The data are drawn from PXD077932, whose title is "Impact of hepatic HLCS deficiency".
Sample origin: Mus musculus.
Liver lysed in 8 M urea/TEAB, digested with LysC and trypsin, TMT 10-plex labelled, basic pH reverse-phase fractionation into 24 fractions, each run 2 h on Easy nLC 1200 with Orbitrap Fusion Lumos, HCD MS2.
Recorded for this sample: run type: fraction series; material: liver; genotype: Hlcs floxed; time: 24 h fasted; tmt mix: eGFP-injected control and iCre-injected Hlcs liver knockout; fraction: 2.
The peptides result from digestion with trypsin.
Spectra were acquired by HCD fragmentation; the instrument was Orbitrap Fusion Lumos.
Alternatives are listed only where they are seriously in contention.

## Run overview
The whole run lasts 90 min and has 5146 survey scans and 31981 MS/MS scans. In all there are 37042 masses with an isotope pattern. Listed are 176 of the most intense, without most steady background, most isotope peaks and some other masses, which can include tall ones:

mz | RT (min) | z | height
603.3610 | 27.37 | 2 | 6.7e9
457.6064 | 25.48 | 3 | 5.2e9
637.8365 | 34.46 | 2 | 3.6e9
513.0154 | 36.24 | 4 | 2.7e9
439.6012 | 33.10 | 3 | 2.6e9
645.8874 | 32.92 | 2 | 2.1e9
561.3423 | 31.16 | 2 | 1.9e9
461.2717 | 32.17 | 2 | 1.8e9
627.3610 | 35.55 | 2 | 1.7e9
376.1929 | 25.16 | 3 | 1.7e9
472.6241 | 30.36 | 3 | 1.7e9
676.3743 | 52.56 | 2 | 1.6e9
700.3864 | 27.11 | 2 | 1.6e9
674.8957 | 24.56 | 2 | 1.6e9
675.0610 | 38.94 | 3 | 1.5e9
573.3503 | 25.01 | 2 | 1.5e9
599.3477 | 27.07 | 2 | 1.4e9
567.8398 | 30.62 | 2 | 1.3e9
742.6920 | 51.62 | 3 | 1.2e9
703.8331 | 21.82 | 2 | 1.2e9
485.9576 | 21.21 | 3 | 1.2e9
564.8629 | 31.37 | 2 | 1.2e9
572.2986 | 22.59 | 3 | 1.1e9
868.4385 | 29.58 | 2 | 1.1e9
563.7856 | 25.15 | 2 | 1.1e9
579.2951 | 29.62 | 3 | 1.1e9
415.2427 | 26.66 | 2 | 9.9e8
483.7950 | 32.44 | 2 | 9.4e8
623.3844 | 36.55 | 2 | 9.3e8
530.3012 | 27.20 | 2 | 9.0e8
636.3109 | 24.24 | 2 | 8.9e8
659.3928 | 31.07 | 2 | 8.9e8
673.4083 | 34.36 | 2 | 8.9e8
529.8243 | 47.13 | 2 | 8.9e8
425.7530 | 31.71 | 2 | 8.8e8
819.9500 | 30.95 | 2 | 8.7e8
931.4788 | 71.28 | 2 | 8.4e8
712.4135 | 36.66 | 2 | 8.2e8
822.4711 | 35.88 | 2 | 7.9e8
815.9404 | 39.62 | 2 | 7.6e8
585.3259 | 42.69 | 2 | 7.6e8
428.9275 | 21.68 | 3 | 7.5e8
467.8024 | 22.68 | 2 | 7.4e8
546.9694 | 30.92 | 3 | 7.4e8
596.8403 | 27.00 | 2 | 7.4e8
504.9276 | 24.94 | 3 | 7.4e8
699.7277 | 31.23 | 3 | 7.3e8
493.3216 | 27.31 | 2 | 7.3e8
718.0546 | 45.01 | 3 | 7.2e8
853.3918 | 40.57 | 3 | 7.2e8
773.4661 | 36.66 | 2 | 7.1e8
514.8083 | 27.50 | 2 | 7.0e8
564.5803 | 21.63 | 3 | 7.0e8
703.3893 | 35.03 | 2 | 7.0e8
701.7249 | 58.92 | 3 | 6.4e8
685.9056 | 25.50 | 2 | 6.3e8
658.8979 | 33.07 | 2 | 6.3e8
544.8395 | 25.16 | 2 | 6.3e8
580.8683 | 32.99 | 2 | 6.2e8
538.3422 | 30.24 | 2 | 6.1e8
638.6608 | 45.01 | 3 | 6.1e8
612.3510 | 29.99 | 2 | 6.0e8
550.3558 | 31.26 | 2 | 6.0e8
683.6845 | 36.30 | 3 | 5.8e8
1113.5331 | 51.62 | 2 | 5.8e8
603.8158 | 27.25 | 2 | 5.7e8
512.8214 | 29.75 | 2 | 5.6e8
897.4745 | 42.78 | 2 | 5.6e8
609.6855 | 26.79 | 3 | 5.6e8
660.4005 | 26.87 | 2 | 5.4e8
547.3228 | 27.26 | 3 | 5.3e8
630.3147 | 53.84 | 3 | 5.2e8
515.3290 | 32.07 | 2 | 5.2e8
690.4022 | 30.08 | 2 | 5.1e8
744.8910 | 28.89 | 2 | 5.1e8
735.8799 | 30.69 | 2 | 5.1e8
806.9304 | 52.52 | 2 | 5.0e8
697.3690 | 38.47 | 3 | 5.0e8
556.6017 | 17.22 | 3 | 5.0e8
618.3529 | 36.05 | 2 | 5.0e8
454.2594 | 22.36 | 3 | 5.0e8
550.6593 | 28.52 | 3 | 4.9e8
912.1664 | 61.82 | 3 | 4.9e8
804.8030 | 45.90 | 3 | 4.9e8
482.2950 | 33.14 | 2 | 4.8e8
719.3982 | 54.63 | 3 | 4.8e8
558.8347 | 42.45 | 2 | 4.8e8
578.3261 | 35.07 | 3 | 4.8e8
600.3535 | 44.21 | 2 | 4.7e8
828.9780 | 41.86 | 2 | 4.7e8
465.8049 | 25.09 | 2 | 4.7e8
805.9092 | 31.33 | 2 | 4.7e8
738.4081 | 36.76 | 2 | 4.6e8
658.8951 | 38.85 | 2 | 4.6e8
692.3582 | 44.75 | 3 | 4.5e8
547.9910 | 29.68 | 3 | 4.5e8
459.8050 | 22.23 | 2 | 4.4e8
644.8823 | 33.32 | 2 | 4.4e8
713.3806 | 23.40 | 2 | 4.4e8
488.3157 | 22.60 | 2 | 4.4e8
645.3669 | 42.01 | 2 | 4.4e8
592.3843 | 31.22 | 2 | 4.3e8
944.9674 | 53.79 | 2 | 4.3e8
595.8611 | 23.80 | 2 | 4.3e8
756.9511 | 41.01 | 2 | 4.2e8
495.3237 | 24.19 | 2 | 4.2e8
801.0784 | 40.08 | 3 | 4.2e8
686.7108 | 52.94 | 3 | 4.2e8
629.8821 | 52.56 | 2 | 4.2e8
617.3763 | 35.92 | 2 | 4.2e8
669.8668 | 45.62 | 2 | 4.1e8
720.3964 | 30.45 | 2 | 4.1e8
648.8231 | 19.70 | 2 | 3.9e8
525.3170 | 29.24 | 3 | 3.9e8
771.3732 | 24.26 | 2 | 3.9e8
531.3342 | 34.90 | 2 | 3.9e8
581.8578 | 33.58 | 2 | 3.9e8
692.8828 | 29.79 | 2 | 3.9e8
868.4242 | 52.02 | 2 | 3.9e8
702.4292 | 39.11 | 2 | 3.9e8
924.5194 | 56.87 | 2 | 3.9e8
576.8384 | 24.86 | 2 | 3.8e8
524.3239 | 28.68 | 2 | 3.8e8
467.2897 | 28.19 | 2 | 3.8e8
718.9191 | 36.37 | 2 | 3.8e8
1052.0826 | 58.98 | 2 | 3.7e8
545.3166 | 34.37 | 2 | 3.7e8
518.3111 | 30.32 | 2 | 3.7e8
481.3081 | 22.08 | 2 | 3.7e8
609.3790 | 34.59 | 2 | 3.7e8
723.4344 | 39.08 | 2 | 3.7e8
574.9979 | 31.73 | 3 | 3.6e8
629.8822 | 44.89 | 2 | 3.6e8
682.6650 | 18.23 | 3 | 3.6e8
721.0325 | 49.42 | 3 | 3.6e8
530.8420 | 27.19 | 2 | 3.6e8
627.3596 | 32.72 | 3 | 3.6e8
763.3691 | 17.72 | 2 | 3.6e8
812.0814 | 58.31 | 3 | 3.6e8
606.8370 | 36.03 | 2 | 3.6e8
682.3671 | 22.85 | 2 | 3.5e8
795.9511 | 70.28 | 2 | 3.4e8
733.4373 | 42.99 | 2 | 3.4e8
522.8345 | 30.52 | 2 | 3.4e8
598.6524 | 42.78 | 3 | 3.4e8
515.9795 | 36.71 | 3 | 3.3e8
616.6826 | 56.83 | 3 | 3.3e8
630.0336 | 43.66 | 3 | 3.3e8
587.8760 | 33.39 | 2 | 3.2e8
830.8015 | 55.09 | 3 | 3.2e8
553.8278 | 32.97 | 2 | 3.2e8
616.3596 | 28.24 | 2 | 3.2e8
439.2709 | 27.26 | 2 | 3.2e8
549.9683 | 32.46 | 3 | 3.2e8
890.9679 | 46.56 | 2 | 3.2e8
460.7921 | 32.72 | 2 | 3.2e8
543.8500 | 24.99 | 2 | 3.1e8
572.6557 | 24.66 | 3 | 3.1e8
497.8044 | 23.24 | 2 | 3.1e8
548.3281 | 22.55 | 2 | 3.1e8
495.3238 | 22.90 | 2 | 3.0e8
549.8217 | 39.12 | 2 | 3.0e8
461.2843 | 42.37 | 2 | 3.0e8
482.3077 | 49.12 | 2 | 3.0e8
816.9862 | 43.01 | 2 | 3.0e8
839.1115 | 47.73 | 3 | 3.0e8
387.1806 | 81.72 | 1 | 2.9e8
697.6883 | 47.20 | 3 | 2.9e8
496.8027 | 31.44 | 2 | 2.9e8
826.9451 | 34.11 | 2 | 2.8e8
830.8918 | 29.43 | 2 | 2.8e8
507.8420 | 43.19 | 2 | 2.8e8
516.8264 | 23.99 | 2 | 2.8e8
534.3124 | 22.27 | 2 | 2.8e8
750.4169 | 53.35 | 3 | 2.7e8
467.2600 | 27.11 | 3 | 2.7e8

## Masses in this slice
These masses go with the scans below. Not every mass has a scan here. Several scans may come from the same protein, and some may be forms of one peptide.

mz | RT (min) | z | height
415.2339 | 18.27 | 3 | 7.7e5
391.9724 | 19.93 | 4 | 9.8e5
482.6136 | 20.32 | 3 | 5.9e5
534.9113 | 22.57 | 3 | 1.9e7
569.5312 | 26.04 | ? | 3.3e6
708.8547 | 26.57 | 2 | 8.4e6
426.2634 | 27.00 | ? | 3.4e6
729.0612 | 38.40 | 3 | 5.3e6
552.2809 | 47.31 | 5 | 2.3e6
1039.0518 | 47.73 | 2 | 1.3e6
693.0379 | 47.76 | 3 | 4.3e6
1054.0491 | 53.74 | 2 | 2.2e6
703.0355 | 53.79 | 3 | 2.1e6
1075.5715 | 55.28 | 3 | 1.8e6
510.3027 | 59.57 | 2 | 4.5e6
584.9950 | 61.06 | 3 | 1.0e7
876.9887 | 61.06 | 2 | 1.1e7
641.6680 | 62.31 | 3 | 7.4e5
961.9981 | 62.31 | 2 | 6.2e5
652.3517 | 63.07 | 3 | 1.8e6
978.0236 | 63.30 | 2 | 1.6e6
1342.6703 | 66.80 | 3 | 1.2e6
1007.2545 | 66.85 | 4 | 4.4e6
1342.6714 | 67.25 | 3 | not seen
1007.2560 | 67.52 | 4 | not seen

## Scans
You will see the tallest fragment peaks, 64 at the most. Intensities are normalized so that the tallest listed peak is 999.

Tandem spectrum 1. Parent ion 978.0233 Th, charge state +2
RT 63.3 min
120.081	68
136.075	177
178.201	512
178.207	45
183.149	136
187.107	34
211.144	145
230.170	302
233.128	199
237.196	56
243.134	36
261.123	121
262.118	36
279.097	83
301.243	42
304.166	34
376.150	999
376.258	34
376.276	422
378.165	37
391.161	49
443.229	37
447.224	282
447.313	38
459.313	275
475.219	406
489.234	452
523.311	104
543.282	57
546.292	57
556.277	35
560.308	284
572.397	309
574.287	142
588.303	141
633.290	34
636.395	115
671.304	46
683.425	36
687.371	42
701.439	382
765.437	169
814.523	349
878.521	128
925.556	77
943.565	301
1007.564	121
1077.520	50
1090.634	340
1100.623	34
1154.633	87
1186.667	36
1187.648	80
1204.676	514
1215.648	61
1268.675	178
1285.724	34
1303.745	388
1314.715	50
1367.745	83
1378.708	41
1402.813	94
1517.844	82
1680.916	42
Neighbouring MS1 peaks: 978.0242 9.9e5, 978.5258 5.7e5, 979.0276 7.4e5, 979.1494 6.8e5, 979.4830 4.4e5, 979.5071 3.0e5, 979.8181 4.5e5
Annotated peaks: 120.081 Imm-F, 136.075 Imm-Y, 183.149 a2, 211.144 b2, 230.170 cleaved tag, 376.150 int. PYD, 376.276 y1, 378.165 int. YDV, 391.161 int. NFE, 459.313 y2-CH4SO, 475.219 int. PYDV, 489.234 b4, 523.311 y2, 560.308 a5, 572.397 y3-CH4SO, 574.287 int. PYDVV, 588.303 b5, 636.395 y3, 687.371 b6, 701.439 y4-CH4SO, 765.437 y4, 814.523 y5-CH4SO, 878.521 y5, 943.565 y6-CH4SO, 1007.564 y6, 1077.520 b9, 1090.634 y7-CH4SO, 1154.633 y7, 1204.676 y8-CH4SO, 1268.675 y8, 1303.745 y9-CH4SO, 1367.745 y9, 1402.813 y10-CH4SO, 1517.844 y11-CH4SO
Peptide call: LPYDVVNFEIELM(+15.99)K(+229.16)
ID confidence: secure
Protein: Dihydropyrimidine dehydrogenase [NADP(+)] (Dpyd, Q8CHR6)

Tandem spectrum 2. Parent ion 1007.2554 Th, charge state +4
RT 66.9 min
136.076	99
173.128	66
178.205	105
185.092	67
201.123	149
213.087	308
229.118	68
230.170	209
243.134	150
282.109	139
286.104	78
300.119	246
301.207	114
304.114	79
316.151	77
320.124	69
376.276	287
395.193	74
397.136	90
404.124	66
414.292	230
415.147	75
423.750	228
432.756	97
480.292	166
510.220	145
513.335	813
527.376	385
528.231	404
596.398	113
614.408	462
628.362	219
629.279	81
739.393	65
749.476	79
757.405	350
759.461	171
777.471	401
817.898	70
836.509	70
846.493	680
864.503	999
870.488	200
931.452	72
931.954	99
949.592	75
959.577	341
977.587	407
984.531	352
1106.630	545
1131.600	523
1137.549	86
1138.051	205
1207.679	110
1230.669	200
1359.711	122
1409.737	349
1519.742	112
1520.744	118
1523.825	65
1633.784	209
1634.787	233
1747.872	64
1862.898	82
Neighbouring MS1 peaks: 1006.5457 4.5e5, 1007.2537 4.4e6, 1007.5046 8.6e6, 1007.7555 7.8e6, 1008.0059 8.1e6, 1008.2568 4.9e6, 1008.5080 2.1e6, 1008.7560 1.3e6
Annotated peaks: 136.076 Imm-Y, 173.128 int. LS-CO, 185.092 int. PD-CO, 201.123 int. LS, 213.087 int. PD, 229.118 int. DL, 230.170 cleaved tag, 243.134 int. IE, 282.109 int. PDS-H2O, 286.104 int. TSD-H2O, 300.119 int. PDS, 301.207 b1, 304.114 int. TSD, 316.151 int. SDL, 376.276 y1, 404.124 int. NC(+57.02)E, 414.292 b2, 513.335 y2, 527.376 b3, 528.231 int. PDSID, 596.398 b4-H2O, 614.408 b4, 628.362 y3, 739.393 y4-H2O, 749.476 a5, 757.405 y4, 759.461 b5-H2O, 777.471 b5, 836.509 a6, 846.493 b6-H2O, 864.503 b6, 870.488 y5, 931.452 y13++, 931.954 y13++ isotope, 949.592 a7, 959.577 b7-H2O, 977.587 b7, 984.531 y6, 1106.630 b8, 1131.600 y7, 1137.549 y17++, 1138.051 y17++ isotope, 1207.679 b9, 1230.669 y8, 1359.711 y9, 1409.737 b11, 1519.742 y10, 1520.744 y10 isotope, 1633.784 y11, 1634.787 y11 isotope
Peptide call: (+229.16)-ALLSYSIETSDLETPDSIDINC(+57.02)EVFNIEDHK(+229.16)
ID confidence: secure
Protein: Histidine-rich glycoprotein (Hrg, Q9ESB3)

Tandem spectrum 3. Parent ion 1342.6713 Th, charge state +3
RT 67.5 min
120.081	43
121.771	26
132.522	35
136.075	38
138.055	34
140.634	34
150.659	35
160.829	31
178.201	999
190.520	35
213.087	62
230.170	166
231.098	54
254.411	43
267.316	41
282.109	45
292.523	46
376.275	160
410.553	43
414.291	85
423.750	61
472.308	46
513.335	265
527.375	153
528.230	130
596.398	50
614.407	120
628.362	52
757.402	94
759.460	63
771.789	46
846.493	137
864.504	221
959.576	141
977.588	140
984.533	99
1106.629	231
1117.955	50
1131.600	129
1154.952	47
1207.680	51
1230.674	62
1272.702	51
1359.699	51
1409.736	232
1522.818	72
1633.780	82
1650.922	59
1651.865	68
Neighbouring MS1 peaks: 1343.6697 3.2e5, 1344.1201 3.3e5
The same neutral mass as scan 2, in a different charge state. Shared peaks include scan 2's y2, y3, y4, y6, y7, y8, y9 and y11.
Annotated peaks: 120.081 Imm-F, 136.075 Imm-Y, 213.087 int. PD, 230.170 cleaved tag, 231.098 int. ET, 376.275 y1, 414.291 b2, 513.335 y2, 527.375 b3, 528.230 int. PDSID, 596.398 b4-H2O, 614.407 b4, 628.362 y3, 757.402 y4, 759.460 b5-H2O, 846.493 b6-H2O, 864.504 b6, 959.576 b7-H2O, 977.588 b7, 984.533 y6, 1106.629 b8, 1131.600 y7, 1207.680 b9, 1230.674 y8, 1359.699 y9, 1409.736 b11, 1522.818 b12, 1633.780 y11, 1651.865 b13
Peptide call: (+229.16)-ALLSYSIETSDLETPDSIDINC(+57.02)EVFNIEDHK(+229.16)
ID confidence: secure
Protein: Histidine-rich glycoprotein (Hrg, Q9ESB3)

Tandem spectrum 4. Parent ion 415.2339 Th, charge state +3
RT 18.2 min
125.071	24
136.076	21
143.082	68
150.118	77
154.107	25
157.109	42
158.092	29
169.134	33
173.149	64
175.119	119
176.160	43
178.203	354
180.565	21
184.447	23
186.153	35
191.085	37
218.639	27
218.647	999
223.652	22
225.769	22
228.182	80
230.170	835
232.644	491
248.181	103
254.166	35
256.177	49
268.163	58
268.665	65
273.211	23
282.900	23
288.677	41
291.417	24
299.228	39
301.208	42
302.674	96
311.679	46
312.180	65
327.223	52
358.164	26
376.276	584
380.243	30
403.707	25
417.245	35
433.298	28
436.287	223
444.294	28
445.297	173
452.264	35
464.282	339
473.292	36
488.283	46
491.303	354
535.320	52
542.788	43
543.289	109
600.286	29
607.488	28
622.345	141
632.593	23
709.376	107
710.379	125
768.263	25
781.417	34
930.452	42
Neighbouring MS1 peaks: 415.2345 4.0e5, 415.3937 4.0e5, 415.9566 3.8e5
Annotated peaks: 230.170 cleaved tag, 232.644 b2++, 268.163 b3++, 299.228 a1, 302.674 b4-H2O++, 311.679 b4++, 327.223 b1, 376.276 y1, 436.287 a2, 464.282 b2, 473.292 y2-H2O, 491.303 y2, 535.320 b3, 622.345 b4, 709.376 y4
Peptide call: (+229.16)-PHASMDK(+229.16)
ID confidence: secure
Protein: Death-associated protein 1 (Dap, Q91XC8)

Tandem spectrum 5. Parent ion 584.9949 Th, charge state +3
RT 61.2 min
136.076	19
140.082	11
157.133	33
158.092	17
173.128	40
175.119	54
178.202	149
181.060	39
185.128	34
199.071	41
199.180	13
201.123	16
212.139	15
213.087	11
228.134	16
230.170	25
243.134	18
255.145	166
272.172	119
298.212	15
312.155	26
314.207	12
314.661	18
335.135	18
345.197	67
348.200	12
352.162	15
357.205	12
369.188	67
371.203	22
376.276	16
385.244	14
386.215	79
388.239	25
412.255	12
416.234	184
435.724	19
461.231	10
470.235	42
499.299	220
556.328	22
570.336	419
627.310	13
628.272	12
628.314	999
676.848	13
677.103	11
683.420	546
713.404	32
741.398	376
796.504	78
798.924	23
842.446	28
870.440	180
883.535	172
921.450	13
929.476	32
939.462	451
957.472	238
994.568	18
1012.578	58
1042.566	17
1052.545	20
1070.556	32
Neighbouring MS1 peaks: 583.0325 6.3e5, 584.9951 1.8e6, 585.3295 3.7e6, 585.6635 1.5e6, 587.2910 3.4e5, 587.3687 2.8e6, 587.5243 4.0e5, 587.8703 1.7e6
Annotated peaks: 157.133 int. LA-CO, 158.092 y1-NH3, 173.128 int. SI-CO, 175.119 y1, 185.128 int. LA, 201.123 int. SI, 213.087 int. PD, 228.134 int. LN, 230.170 cleaved tag, 243.134 int. IE, 255.145 y2-NH3, 272.172 y2, 298.212 int. ILA, 314.207 int. SIL, 345.197 b1, 369.188 y3-NH3, 385.244 int. SILA, 386.215 y3, 388.239 a2, 412.255 int. LALN, 416.234 b2, 499.299 y4, 570.336 y5, 628.314 b4, 683.420 y6, 713.404 a5, 741.398 b5, 796.504 y7, 842.446 a6, 870.440 b6, 883.535 y8, 929.476 a7, 939.462 b7-H2O, 957.472 b7, 994.568 y9-H2O, 1012.578 y9, 1042.566 a8, 1052.545 b8-H2O, 1070.556 b8
Peptide call: (+229.16)-DAPDIESILALNPR
ID confidence: secure
Protein: Dihydropyrimidine dehydrogenase [NADP(+)] (Dpyd, Q8CHR6)

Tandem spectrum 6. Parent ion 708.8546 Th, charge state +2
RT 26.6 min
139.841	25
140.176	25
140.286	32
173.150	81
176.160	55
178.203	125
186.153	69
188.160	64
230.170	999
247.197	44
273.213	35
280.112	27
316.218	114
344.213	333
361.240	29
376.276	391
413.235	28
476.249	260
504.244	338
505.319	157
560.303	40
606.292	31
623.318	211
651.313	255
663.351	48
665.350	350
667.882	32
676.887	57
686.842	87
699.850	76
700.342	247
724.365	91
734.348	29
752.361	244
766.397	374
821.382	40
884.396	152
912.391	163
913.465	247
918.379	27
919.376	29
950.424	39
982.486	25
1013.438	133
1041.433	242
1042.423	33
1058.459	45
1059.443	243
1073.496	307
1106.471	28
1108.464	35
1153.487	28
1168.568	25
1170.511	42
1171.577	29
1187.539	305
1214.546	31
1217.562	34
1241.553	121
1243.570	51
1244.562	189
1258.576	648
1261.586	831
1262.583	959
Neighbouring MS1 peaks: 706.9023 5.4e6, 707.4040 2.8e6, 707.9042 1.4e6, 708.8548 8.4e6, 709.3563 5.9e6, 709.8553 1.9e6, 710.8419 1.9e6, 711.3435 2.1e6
Annotated peaks: 230.170 cleaved tag, 316.218 a1, 344.213 b1, 376.276 y1, 476.249 a2, 504.244 b2, 505.319 y2, 623.318 a3, 651.313 b3, 665.350 y3, 699.850 precursor-H2O++, 700.342 precursor-NH3++, 724.365 a4, 734.348 b4-H2O, 752.361 b4, 766.397 y4, 884.396 a5, 912.391 b5, 913.465 y5, 1013.438 a6, 1041.433 b6, 1073.496 y6
Peptide call: (+229.16)-NC(+57.02)FTC(+57.02)EK(+229.16)
ID confidence: secure
Protein: Dihydropyrimidine dehydrogenase [NADP(+)] (Dpyd, Q8CHR6)

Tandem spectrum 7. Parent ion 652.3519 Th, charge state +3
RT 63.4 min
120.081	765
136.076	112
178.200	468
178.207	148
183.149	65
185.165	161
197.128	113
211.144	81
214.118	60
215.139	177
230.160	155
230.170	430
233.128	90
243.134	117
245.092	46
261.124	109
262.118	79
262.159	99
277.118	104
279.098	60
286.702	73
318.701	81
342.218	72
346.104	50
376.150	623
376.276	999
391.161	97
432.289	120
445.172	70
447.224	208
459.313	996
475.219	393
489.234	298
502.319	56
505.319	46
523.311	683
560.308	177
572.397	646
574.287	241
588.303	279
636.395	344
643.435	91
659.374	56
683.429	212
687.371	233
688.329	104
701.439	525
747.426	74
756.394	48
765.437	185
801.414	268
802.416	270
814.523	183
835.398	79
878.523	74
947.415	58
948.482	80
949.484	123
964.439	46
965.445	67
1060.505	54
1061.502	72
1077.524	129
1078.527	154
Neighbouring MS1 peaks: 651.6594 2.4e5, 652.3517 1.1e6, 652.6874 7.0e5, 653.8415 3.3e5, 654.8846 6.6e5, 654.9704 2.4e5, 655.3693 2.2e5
Same neutral mass as scan 1, at another charge and at about the same time. Recurring here: that scan's b5, b6, b9, y1, y2, y3, y4 and y5.
Annotated peaks: 120.081 Imm-F, 136.076 Imm-Y, 183.149 a2, 211.144 b2, 230.160 y2-CH4SO++, 230.170 cleaved tag, 262.159 y2++, 286.702 y3-CH4SO++, 318.701 y3++, 376.150 int. PYD, 376.276 y1, 391.161 int. NFE, 459.313 y2-CH4SO, 475.219 int. PYDV, 489.234 b4, 523.311 y2, 560.308 a5, 572.397 y3-CH4SO, 574.287 int. PYDVV, 588.303 b5, 636.395 y3, 659.374 a6, 687.371 b6, 688.329 int. PYDVVN, 701.439 y4-CH4SO, 747.426 y4-H2O, 765.437 y4, 801.414 b7, 802.416 b7 isotope, 814.523 y5-CH4SO, 878.523 y5, 948.482 b8, 1060.505 b9-NH3, 1077.524 b9, 1078.527 b9 isotope
Peptide call: LPYDVVNFEIELM(+15.99)K(+229.16)
ID confidence: secure
Protein: Dihydropyrimidine dehydrogenase [NADP(+)] (Dpyd, Q8CHR6)

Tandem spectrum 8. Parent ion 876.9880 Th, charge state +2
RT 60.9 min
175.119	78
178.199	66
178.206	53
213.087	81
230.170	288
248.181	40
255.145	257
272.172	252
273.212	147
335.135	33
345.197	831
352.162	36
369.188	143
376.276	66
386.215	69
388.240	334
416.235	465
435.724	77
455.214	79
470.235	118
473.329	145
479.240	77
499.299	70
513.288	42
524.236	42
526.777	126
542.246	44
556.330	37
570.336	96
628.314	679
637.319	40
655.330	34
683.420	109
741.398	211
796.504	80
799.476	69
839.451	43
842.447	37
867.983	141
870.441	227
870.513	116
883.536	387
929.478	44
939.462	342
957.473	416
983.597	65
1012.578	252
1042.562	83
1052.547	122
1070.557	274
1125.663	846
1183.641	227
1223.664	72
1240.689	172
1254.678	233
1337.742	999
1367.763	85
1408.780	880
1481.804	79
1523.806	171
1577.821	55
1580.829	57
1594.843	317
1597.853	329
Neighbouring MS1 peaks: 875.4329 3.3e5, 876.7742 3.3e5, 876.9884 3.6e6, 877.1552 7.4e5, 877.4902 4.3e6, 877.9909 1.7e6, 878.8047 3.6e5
Same neutral mass as scan 5, at another charge and at about the same time. Shared peaks include scan 5's y2, y3, y4, y5, y6, y7, y8 and y9.
Annotated peaks: 175.119 y1, 213.087 int. PD, 230.170 cleaved tag, 255.145 y2-NH3, 272.172 y2, 345.197 b1, 369.188 y3-NH3, 386.215 y3, 388.240 a2, 416.235 b2, 455.214 int. PDIE, 499.299 y4, 513.288 b3, 542.246 int. PDIES, 570.336 y5, 628.314 b4, 655.330 int. PDIESI, 683.420 y6, 741.398 b5, 796.504 y7, 842.447 a6, 867.983 precursor-H2O++, 870.441 b6, 883.536 y8, 929.478 a7, 939.462 b7-H2O, 957.473 b7, 1012.578 y9, 1042.562 a8, 1052.547 b8-H2O, 1070.557 b8, 1125.663 y10, 1183.641 b9, 1223.664 y11-NH3, 1240.689 y11, 1254.678 b10, 1337.742 y12, 1367.763 b11, 1408.780 y13, 1481.804 b12
Peptide call: (+229.16)-DAPDIESILALNPR
ID confidence: secure
Protein: Dihydropyrimidine dehydrogenase [NADP(+)] (Dpyd, Q8CHR6)

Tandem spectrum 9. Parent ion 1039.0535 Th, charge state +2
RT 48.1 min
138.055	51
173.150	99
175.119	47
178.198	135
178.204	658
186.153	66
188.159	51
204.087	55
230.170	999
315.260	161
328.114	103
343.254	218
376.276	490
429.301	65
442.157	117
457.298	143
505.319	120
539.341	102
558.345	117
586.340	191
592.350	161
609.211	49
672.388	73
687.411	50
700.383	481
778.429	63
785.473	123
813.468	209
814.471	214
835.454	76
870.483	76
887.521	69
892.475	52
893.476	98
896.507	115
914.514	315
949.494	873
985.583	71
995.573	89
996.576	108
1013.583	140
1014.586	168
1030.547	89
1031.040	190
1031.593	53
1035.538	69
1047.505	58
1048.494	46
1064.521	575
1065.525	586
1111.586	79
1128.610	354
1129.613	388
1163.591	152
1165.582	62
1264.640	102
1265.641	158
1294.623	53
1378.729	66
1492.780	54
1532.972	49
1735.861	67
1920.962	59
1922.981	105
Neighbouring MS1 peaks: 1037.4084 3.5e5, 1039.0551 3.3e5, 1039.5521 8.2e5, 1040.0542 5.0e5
Annotated peaks: 230.170 cleaved tag, 315.260 a1, 343.254 b1, 376.276 y1, 429.301 a2, 457.298 b2, 505.319 y2, 558.345 a3, 586.340 b3, 592.350 y3, 672.388 a4, 700.383 b4, 778.429 y4, 785.473 a5, 813.468 b5, 814.471 b5 isotope, 835.454 y5, 892.475 y6, 896.507 b6-H2O, 914.514 b6, 949.494 y7, 985.583 a7, 995.573 b7-H2O, 996.576 b7-H2O isotope, 1013.583 b7, 1014.586 b7 isotope, 1030.547 precursor-NH3++, 1031.040 precursor-NH3++ isotope, 1047.505 y8-NH3, 1064.521 y8, 1065.525 y8 isotope, 1111.586 b8-NH3, 1128.610 b8, 1129.613 b8 isotope, 1163.591 y9, 1264.640 y10, 1265.641 y10 isotope
Peptide call: (+229.16)-LNENLTVN(+0.98)GGGWSEK(+229.16)
ID confidence: secure
Protein: Protein LYRIC (Mtdh, Q80WJ7)

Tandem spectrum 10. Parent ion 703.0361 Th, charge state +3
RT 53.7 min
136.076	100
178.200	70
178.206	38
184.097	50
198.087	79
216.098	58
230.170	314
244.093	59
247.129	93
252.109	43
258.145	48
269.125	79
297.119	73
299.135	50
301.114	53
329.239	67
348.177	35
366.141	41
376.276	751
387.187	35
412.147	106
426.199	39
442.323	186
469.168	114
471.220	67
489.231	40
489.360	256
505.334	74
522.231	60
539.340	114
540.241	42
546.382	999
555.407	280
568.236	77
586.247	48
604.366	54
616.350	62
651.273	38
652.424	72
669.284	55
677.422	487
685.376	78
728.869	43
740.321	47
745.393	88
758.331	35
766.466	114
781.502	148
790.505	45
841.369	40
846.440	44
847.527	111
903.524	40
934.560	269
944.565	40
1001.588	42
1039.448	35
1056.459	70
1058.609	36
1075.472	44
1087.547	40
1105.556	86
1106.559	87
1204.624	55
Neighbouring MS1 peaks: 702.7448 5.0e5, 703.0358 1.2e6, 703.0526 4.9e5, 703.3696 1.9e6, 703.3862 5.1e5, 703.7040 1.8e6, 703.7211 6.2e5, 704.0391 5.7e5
Annotated peaks: 216.098 a3, 230.170 cleaved tag, 244.093 b3, 258.145 int. GVT, 297.119 b4-H2O, 301.114 int. GGAD, 376.276 y1, 412.147 b5-H2O, 469.168 b6-H2O, 489.360 y2, 546.382 y3, 568.236 b7-H2O, 586.247 b7, 616.350 y10-NH3++, 669.284 b8-H2O, 677.422 y4, 740.321 b9-H2O, 758.331 b9, 790.505 y5, 841.369 b10-H2O, 847.527 y6, 934.560 y7, 1056.459 b12-H2O
Peptide call: EGGADGVTATNTVSGLMGLK(+229.16)
ID confidence: secure
Protein: Dihydropyrimidine dehydrogenase [NADP(+)] (Dpyd, Q8CHR6)

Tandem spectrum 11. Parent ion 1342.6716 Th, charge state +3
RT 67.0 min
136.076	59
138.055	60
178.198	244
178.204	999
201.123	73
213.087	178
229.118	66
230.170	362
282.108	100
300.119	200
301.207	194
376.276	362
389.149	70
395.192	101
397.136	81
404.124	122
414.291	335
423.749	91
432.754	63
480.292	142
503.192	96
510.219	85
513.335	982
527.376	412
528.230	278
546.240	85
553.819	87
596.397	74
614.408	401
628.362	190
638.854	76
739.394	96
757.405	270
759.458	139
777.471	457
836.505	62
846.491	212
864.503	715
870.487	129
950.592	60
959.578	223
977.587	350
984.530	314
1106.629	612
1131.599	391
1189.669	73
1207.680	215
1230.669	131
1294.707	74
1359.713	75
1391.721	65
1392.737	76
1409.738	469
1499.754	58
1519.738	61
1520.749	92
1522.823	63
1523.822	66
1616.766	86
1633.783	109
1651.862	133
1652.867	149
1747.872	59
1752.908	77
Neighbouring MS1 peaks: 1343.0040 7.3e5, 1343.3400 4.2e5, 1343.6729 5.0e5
The same neutral mass as scan 2, at another charge and at about the same time. The peaks in common include that scan's y4, y5, y6, y7, y8, y9, y10 and y11.
Annotated peaks: 136.076 Imm-Y, 201.123 int. LS, 213.087 int. PD, 229.118 int. DL, 230.170 cleaved tag, 282.108 int. PDS-H2O, 300.119 int. PDS, 301.207 b1, 376.276 y1, 389.149 int. C(+57.02)EV, 404.124 int. NC(+57.02)E, 414.291 b2, 503.192 int. DINC(+57.02), 513.335 y2, 527.376 b3, 528.230 int. PDSID, 596.397 b4-H2O, 614.408 b4, 628.362 y3, 739.394 y4-H2O, 757.405 y4, 759.458 b5-H2O, 777.471 b5, 836.505 a6, 846.491 b6-H2O, 864.503 b6, 870.487 y5, 959.578 b7-H2O, 977.587 b7, 984.530 y6, 1106.629 b8, 1131.599 y7, 1189.669 b9-H2O, 1207.680 b9, 1230.669 y8, 1294.707 b10, 1359.713 y9, 1391.721 b11-H2O, 1409.738 b11, 1519.738 y10, 1520.749 y10 isotope, 1522.823 b12, 1523.822 b12 isotope, 1616.766 y11-NH3, 1633.783 y11, 1651.862 b13, 1652.867 b13 isotope, 1752.908 b14
Peptide call: (+229.16)-ALLSYSIETSDLETPDSIDINC(+57.02)EVFNIEDHK(+229.16)
ID confidence: secure
Protein: Histidine-rich glycoprotein (Hrg, Q9ESB3)

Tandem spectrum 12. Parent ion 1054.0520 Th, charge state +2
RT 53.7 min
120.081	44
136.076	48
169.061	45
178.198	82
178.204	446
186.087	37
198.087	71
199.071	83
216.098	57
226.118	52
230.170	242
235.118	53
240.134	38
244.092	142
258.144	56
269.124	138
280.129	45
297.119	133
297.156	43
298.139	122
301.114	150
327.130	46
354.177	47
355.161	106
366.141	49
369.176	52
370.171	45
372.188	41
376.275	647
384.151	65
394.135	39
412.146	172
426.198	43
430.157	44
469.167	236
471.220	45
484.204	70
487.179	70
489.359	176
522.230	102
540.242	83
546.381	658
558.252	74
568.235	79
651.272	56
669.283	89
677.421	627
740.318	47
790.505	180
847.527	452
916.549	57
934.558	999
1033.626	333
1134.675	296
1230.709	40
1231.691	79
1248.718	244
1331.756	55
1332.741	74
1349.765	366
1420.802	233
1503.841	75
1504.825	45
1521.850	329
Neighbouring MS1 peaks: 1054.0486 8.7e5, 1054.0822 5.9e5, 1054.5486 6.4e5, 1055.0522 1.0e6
Same neutral mass as scan 10, at another charge and at about the same time. The peaks in common include that scan's b3, y1, y2, y3, y4, y5, y6 and y7.
Annotated peaks: 169.061 b2-H2O, 186.087 int. GGA, 216.098 a3, 230.170 cleaved tag, 240.134 int. GVT-H2O, 244.092 b3, 258.144 int. GVT, 297.119 b4-H2O, 301.114 int. GGAD, 376.275 y1, 412.146 b5-H2O, 430.157 b5, 469.167 b6-H2O, 487.179 b6, 489.359 y2, 546.381 y3, 568.235 b7-H2O, 669.283 b8-H2O, 677.421 y4, 740.318 b9-H2O, 790.505 y5, 847.527 y6, 916.549 y7-H2O, 934.558 y7, 1033.626 y8, 1134.675 y9, 1230.709 y10-H2O, 1231.691 y10-NH3, 1248.718 y10, 1331.756 y11-H2O, 1332.741 y11-NH3, 1349.765 y11, 1420.802 y12, 1503.841 y13-H2O, 1504.825 y13-NH3, 1521.850 y13
Peptide call: EGGADGVTATNTVSGLMGLK(+229.16)
ID confidence: secure
Protein: Dihydropyrimidine dehydrogenase [NADP(+)] (Dpyd, Q8CHR6)

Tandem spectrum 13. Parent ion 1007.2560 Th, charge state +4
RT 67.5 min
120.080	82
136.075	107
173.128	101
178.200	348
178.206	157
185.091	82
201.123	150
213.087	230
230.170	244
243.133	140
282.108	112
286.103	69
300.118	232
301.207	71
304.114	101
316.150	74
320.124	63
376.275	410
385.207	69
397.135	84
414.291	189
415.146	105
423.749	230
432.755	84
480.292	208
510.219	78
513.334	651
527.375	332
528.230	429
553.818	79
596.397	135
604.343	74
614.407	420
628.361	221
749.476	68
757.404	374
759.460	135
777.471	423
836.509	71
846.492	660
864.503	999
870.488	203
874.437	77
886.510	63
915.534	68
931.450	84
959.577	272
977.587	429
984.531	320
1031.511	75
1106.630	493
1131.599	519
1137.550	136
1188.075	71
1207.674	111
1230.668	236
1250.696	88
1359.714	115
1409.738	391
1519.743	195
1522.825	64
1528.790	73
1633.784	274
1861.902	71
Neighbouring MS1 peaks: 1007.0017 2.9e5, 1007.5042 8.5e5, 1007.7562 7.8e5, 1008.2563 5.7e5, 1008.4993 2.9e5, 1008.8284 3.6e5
The same neutral mass as scan 11, in a different charge state. The peaks in common include that scan's y4, y5, y6, y7, y8, y9, y10 and y11.
Annotated peaks: 120.080 Imm-F, 136.075 Imm-Y, 173.128 int. LS-CO, 185.091 int. PD-CO, 201.123 int. LS, 213.087 int. PD, 230.170 cleaved tag, 243.133 int. IE, 282.108 int. PDS-H2O, 286.103 int. TSD-H2O, 300.118 int. PDS, 301.207 b1, 304.114 int. TSD, 316.150 int. SDL, 376.275 y1, 414.291 b2, 513.334 y2, 527.375 b3, 528.230 int. PDSID, 596.397 b4-H2O, 614.407 b4, 628.361 y3, 749.476 a5, 757.404 y4, 759.460 b5-H2O, 777.471 b5, 836.509 a6, 846.492 b6-H2O, 864.503 b6, 870.488 y5, 931.450 y13++, 959.577 b7-H2O, 977.587 b7, 984.531 y6, 1031.511 y15++, 1106.630 b8, 1131.599 y7, 1137.550 y17++, 1188.075 y18++, 1207.674 b9, 1230.668 y8, 1359.714 y9, 1409.738 b11, 1519.743 y10, 1522.825 b12, 1633.784 y11, 1861.902 y13
Peptide call: (+229.16)-ALLSYSIETSDLETPDSIDINC(+57.02)EVFNIEDHK(+229.16)
ID confidence: secure
Protein: Histidine-rich glycoprotein (Hrg, Q9ESB3)

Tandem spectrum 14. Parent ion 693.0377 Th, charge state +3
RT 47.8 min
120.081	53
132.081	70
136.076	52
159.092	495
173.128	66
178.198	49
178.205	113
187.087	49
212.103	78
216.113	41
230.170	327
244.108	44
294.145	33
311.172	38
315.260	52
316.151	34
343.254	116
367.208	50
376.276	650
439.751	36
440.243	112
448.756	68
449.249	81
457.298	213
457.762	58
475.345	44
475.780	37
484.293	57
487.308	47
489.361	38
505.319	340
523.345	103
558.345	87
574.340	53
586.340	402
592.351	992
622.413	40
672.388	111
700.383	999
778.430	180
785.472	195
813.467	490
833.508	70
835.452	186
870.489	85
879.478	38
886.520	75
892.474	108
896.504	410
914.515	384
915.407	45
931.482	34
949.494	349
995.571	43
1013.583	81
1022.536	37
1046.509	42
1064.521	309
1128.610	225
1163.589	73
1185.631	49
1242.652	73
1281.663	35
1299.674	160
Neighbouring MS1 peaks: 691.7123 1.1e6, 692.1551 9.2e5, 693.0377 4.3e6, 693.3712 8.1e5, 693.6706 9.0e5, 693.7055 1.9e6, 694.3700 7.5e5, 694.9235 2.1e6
Same neutral mass as scan 9, in a different charge state and at about the same time. The peaks in common include scan 9's y2, y3, y4, y5, y6, y7, y8 and y9.
Annotated peaks: 159.092 Imm-W, 216.113 int. GW-CO, 230.170 cleaved tag, 244.108 int. GW, 315.260 a1, 316.151 int. TVN(+0.98), 343.254 b1, 376.276 y1, 457.298 b2, 487.308 y2-H2O, 505.319 y2, 558.345 a3, 574.340 y3-H2O, 586.340 b3, 592.351 y3, 672.388 a4, 700.383 b4, 778.430 y4, 785.472 a5, 813.467 b5, 835.452 y5, 886.520 a6, 892.474 y6, 896.504 b6-H2O, 914.515 b6, 931.482 y7-H2O, 949.494 y7, 995.571 b7-H2O, 1013.583 b7, 1046.509 y8-H2O, 1064.521 y8, 1128.610 b8, 1163.589 y9, 1185.631 b9, 1242.652 b10, 1281.663 b11-H2O, 1299.674 b11
Peptide call: (+229.16)-LNENLTVN(+0.98)GGGWSEK(+229.16)
ID confidence: secure
Protein: Protein LYRIC (Mtdh, Q80WJ7)

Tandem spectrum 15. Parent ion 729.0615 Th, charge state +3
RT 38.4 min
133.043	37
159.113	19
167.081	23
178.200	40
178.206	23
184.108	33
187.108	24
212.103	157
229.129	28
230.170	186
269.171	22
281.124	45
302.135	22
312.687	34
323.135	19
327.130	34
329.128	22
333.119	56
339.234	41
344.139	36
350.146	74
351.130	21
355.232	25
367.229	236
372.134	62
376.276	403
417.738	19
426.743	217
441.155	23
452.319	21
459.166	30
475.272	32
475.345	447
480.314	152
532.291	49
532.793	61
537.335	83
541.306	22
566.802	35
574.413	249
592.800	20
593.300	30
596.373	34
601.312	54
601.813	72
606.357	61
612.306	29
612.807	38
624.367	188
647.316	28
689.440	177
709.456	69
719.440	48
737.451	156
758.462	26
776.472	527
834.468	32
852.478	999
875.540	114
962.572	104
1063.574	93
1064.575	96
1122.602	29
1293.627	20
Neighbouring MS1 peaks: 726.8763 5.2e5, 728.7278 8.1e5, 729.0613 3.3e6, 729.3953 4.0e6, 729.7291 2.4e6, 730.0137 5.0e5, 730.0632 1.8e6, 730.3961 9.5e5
Annotated peaks: 133.043 Imm-C(cam), 159.113 int. SV-CO, 184.108 int. PN-CO, 187.108 int. SV, 212.103 int. PN, 230.170 cleaved tag, 269.171 b3++, 302.135 int. VSD, 312.687 b4++, 327.130 int. DPN, 339.234 a1, 367.229 b1, 372.134 int. PNC(+57.02), 376.276 y1, 417.738 b6-H2O++, 426.743 b6++, 452.319 a2, 459.166 int. PNC(+57.02)S, 475.272 b7++, 475.345 y2, 480.314 b2, 532.291 b8++, 532.793 b8++ isotope, 537.335 b3, 574.413 y3, 596.373 a4, 606.357 b4-H2O, 612.306 b9++, 612.807 b9++ isotope, 624.367 b4, 689.440 y4, 709.456 a5, 719.440 b5-H2O, 737.451 b5, 758.462 y5-H2O, 776.472 y5, 834.468 b6-H2O, 852.478 b6, 875.540 y6, 962.572 y7, 1063.574 b8, 1064.575 b8 isotope, 1122.602 y8
Peptide call: (+229.16)-HIGSIDPNC(+57.02)SVSDVVK(+229.16)
ID confidence: secure
Protein: [Pyruvate dehydrogenase (acetyl-transferring)] kinase isozyme 2, mitochondrial (Pdk2, Q9JK42)

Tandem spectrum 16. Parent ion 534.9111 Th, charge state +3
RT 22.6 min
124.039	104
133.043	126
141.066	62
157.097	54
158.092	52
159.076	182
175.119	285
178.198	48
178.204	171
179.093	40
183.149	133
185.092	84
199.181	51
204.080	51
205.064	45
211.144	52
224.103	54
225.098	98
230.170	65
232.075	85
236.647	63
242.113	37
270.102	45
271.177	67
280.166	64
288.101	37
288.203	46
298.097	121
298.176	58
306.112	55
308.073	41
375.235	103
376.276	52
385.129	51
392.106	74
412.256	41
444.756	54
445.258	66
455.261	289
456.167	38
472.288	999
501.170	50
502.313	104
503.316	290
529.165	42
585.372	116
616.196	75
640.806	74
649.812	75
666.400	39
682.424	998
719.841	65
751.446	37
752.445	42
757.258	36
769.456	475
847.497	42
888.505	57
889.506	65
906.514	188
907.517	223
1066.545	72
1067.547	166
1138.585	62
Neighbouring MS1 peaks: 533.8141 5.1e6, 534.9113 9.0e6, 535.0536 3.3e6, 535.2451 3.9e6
Annotated peaks: 133.043 Imm-C(cam), 141.066 b2-H2O, 157.097 int. SP-CO, 158.092 y1-NH3, 159.076 b2, 175.119 y1, 183.149 int. PL-CO, 185.092 int. SP, 204.080 int. C(+57.02)A-CO, 205.064 int. GM(+15.99), 211.144 int. PL, 225.098 int. HS, 232.075 int. C(+57.02)A, 236.647 y4++, 242.113 b3-CH4SO, 270.102 int. C(+57.02)H-CO, 271.177 y2-NH3, 280.166 int. SPL-H2O, 288.101 b3-H2O, 288.203 y2, 298.097 int. C(+57.02)H, 298.176 int. SPL, 306.112 b3, 308.073 int. M(+15.99)C(+57.02), 375.235 y3, 385.129 int. C(+57.02)HS, 392.106 int. C(+57.02)AC(+57.02), 444.756 y8-H2O++, 455.261 y4-NH3, 456.167 int. AC(+57.02)HS, 472.288 y4, 529.165 int. C(+57.02)AC(+57.02)H, 585.372 y5, 682.424 y6, 751.446 y7-H2O, 769.456 y7, 888.505 y8-H2O, 906.514 y8, 1066.545 y9
Peptide call: TGM(+15.99)C(+57.02)AC(+57.02)HSPLPSIR
ID confidence: secure
Protein: Dihydropyrimidine dehydrogenase [NADP(+)] (Dpyd, Q8CHR6)

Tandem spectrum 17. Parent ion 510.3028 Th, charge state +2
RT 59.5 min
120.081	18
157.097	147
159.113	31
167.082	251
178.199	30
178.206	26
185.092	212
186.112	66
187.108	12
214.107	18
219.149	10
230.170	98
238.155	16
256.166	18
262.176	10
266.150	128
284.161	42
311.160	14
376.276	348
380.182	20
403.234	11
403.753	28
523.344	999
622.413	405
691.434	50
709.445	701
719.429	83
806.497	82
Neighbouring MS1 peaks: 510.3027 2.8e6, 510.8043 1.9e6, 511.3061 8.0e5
Annotated peaks: none
Peptide call: unassigned

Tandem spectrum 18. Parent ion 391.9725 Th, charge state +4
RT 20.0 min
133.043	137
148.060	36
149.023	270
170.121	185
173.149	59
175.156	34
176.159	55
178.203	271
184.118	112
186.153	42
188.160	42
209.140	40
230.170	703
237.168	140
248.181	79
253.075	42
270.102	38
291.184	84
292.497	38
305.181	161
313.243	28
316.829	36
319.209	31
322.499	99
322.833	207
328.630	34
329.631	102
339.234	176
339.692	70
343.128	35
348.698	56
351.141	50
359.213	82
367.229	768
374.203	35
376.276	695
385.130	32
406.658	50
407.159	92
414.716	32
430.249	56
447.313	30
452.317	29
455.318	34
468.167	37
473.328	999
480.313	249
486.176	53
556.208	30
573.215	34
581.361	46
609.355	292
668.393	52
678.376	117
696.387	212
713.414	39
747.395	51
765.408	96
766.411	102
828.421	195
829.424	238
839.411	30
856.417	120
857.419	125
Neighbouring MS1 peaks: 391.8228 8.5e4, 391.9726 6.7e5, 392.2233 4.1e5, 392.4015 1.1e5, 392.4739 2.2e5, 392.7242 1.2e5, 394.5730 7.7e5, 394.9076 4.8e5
Annotated peaks: 133.043 Imm-C(cam), 184.118 b1++, 230.170 cleaved tag, 237.168 y2++, 305.181 b3++, 339.234 a1, 339.692 b4-H2O++, 348.698 b4++, 367.229 b1, 376.276 y1, 385.130 int. SC(+57.02)H, 452.317 a2, 455.318 y2-H2O, 473.328 y2, 480.313 b2, 581.361 a3, 609.355 b3, 668.393 a4, 678.376 b4-H2O, 696.387 b4, 828.421 a5, 856.417 b5, 857.419 b5 isotope
Peptide call: (+229.16)-HLESC(+57.02)HVPK(+229.16)
ID confidence: secure
Protein: Oxidoreductase NAD-binding domain-containing protein 1 (Oxnad1, Q8VE38)

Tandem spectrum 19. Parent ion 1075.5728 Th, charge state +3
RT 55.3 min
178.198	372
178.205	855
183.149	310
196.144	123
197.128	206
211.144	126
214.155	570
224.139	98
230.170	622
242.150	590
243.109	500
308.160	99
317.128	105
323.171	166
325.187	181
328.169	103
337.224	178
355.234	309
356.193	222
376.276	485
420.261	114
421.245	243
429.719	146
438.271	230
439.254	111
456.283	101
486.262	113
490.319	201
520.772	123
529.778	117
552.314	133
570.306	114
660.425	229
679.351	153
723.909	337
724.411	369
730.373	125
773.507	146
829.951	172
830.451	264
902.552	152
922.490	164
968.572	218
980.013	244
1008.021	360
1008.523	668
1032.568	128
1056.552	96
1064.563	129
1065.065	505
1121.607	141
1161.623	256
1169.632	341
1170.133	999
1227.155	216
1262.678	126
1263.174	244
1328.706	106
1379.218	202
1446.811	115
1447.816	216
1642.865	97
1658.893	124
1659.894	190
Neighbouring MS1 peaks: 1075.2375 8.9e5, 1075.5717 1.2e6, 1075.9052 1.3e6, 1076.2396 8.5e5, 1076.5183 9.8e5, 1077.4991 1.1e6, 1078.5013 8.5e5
Annotated peaks: 230.170 cleaved tag, 356.193 b4, 376.276 y1, 1056.552 b20++
Peptide call: QGLGLC(+57.02)GTALVSYLISLHNNM(+15.99)VYTVQK(+229.16)
ID confidence: uncertain
Protein: E3 ubiquitin-protein ligase RNF213 (Rnf213, E9Q555), if the peptide is right

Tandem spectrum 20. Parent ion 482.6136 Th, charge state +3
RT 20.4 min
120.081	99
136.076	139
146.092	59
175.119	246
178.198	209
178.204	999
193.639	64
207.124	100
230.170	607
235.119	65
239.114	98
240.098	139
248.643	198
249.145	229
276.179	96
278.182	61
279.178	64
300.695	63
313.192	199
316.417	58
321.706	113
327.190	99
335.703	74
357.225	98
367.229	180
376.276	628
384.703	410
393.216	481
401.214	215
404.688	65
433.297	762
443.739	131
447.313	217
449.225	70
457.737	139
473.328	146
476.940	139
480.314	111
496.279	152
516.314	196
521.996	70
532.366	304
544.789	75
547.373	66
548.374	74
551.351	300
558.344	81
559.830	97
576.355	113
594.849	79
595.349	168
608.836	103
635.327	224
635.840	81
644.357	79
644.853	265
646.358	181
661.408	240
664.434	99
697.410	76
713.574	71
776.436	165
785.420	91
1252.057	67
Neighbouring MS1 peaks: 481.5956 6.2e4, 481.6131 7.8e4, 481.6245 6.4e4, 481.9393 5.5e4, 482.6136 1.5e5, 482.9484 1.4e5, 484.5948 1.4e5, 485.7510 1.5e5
Annotated peaks: 120.081 Imm-F, 193.639 b1++, 230.170 cleaved tag, 327.190 b3-NH3++, 335.703 b3++, 376.276 y1, 384.703 b4-NH3++, 393.216 b4++, 433.297 y2, 449.225 b5-NH3++, 457.737 b5++, 476.940 precursor-NH3+++, 516.314 b2-NH3, 532.366 y3, 661.408 y4, 776.436 y5, 785.420 b4
Peptide call: (+229.16)-RFHDEVGK(+229.16)
ID confidence: secure
Protein: ADP-ribosylation factor-binding protein GGA1 (Gga1, Q8R0H9)

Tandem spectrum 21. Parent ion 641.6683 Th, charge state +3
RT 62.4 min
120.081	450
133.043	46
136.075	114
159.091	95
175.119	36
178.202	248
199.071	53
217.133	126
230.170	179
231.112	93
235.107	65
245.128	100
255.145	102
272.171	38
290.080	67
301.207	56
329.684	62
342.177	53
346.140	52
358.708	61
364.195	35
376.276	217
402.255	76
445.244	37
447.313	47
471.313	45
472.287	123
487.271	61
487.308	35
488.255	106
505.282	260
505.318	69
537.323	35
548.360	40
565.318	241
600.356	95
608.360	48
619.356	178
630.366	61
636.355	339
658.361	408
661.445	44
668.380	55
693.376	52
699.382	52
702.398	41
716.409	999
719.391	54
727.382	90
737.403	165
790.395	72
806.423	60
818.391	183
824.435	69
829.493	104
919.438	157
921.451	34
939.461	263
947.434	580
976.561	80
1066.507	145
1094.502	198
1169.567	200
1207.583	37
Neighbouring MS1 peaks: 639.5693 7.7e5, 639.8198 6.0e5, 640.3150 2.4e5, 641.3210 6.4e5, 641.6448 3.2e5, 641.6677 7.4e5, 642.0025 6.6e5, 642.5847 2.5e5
Annotated peaks: 120.081 Imm-F, 133.043 Imm-C(cam), 175.119 y1, 217.133 int. PF-CO, 230.170 cleaved tag, 245.128 int. PF, 255.145 y2-NH3, 272.171 y2, 290.080 int. C(+57.02)E, 329.684 b3++, 342.177 y3-NH3, 358.708 y6++, 445.244 int. PFLS, 472.287 y4, 488.255 b2, 505.282 int. FLPF, 619.356 y5, 630.366 a3, 658.361 b3, 699.382 y6-NH3, 716.409 y6, 790.395 a4, 818.391 b4, 829.493 y7, 919.438 a5, 947.434 b5, 976.561 y8, 1066.507 a6, 1094.502 b6, 1207.583 b7
Peptide call: (+229.16)-EEK(+42.01)C(+57.02)EFLPFLSPR
ID confidence: probable
Protein: Dihydropyrimidine dehydrogenase [NADP(+)] (Dpyd, Q8CHR6)

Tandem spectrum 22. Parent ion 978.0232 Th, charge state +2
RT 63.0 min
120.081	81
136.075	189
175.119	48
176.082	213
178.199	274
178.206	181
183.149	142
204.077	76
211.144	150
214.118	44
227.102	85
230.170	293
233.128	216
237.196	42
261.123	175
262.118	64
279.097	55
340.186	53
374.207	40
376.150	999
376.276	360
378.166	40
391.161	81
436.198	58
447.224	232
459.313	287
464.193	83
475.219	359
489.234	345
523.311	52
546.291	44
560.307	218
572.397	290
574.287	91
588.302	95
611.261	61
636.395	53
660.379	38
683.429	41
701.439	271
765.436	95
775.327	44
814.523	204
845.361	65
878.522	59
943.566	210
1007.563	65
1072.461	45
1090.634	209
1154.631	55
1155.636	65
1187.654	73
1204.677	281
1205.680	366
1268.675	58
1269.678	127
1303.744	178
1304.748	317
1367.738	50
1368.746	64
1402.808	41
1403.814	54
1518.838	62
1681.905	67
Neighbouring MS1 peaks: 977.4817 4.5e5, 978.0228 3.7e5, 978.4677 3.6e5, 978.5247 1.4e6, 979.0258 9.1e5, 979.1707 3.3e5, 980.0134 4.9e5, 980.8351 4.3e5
Same precursor as scan 1 and at about the same time. The peaks in common include scan 1's y2, y3, y4, y5, y6, y7, y8 and y9.
Annotated peaks: 120.081 Imm-F, 136.075 Imm-Y, 183.149 a2, 211.144 b2, 230.170 cleaved tag, 374.207 b3, 376.150 int. PYD, 376.276 y1, 378.166 int. YDV, 391.161 int. NFE, 459.313 y2-CH4SO, 475.219 int. PYDV, 489.234 b4, 523.311 y2, 560.307 a5, 572.397 y3-CH4SO, 574.287 int. PYDVV, 588.302 b5, 636.395 y3, 701.439 y4-CH4SO, 765.436 y4, 814.523 y5-CH4SO, 878.522 y5, 943.566 y6-CH4SO, 1007.563 y6, 1090.634 y7-CH4SO, 1154.631 y7, 1155.636 y7 isotope, 1204.677 y8-CH4SO, 1205.680 y8-CH4SO isotope, 1268.675 y8, 1303.744 y9-CH4SO, 1367.738 y9, 1368.746 y9 isotope, 1402.808 y10-CH4SO, 1403.814 y10-CH4SO isotope
Peptide call: LPYDVVNFEIELM(+15.99)K(+229.16)
ID confidence: secure
Protein: Dihydropyrimidine dehydrogenase [NADP(+)] (Dpyd, Q8CHR6)

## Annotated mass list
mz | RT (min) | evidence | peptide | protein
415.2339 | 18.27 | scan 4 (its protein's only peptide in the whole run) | (+229.16)-PHASMDK(+229.16) | Dap (rests on one peptide)
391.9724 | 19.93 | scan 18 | (+229.16)-HLESC(+57.02)HVPK(+229.16) | Oxnad1
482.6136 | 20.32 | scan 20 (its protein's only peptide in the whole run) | (+229.16)-RFHDEVGK(+229.16) | Gga1 (rests on one peptide)
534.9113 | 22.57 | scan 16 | TGM(+15.99)C(+57.02)AC(+57.02)HSPLPSIR | Dpyd
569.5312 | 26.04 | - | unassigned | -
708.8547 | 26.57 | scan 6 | (+229.16)-NC(+57.02)FTC(+57.02)EK(+229.16) | Dpyd
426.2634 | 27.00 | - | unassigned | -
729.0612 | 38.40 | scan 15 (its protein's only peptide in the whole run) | (+229.16)-HIGSIDPNC(+57.02)SVSDVVK(+229.16) | Pdk2 (rests on one peptide)
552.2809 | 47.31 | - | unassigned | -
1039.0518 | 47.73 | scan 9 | (+229.16)-LNENLTVN(+0.98)GGGWSEK(+229.16) | Mtdh
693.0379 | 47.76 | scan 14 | (+229.16)-LNENLTVN(+0.98)GGGWSEK(+229.16) | Mtdh
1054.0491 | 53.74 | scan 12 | EGGADGVTATNTVSGLMGLK(+229.16) | Dpyd
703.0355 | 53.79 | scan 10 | EGGADGVTATNTVSGLMGLK(+229.16) | Dpyd
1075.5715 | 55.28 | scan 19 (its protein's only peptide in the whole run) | QGLGLC(+57.02)GTALVSYLISLHNNM(+15.99)VYTVQK(+229.16) (uncertain) | Rnf213, if the peptide is right (rests on one peptide)
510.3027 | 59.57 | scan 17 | unassigned | -
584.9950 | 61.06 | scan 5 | (+229.16)-DAPDIESILALNPR | Dpyd
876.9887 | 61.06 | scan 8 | (+229.16)-DAPDIESILALNPR | Dpyd
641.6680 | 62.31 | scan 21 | (+229.16)-EEK(+42.01)C(+57.02)EFLPFLSPR | Dpyd
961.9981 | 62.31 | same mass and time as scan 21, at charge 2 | (+229.16)-EEK(+42.01)C(+57.02)EFLPFLSPR | Dpyd
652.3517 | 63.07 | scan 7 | LPYDVVNFEIELM(+15.99)K(+229.16) | Dpyd
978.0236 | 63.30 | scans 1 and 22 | LPYDVVNFEIELM(+15.99)K(+229.16) | Dpyd
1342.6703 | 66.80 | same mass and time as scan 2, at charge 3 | (+229.16)-ALLSYSIETSDLETPDSIDINC(+57.02)EVFNIEDHK(+229.16) | Hrg
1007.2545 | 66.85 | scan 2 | (+229.16)-ALLSYSIETSDLETPDSIDINC(+57.02)EVFNIEDHK(+229.16) | Hrg
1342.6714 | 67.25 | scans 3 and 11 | (+229.16)-ALLSYSIETSDLETPDSIDINC(+57.02)EVFNIEDHK(+229.16) | Hrg
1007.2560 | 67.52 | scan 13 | (+229.16)-ALLSYSIETSDLETPDSIDINC(+57.02)EVFNIEDHK(+229.16) | Hrg

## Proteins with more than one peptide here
- Scans 1, 5, 6, 7, 8, 10, 12, 16, 21 and 22: 6 peptides of Dihydropyrimidine dehydrogenase [NADP(+)] (Dpyd, Q8CHR6). These scans cover residues 8-21, 48-54, 236-249, 319-332, 382-394 and 726-745 of its 1025 residues.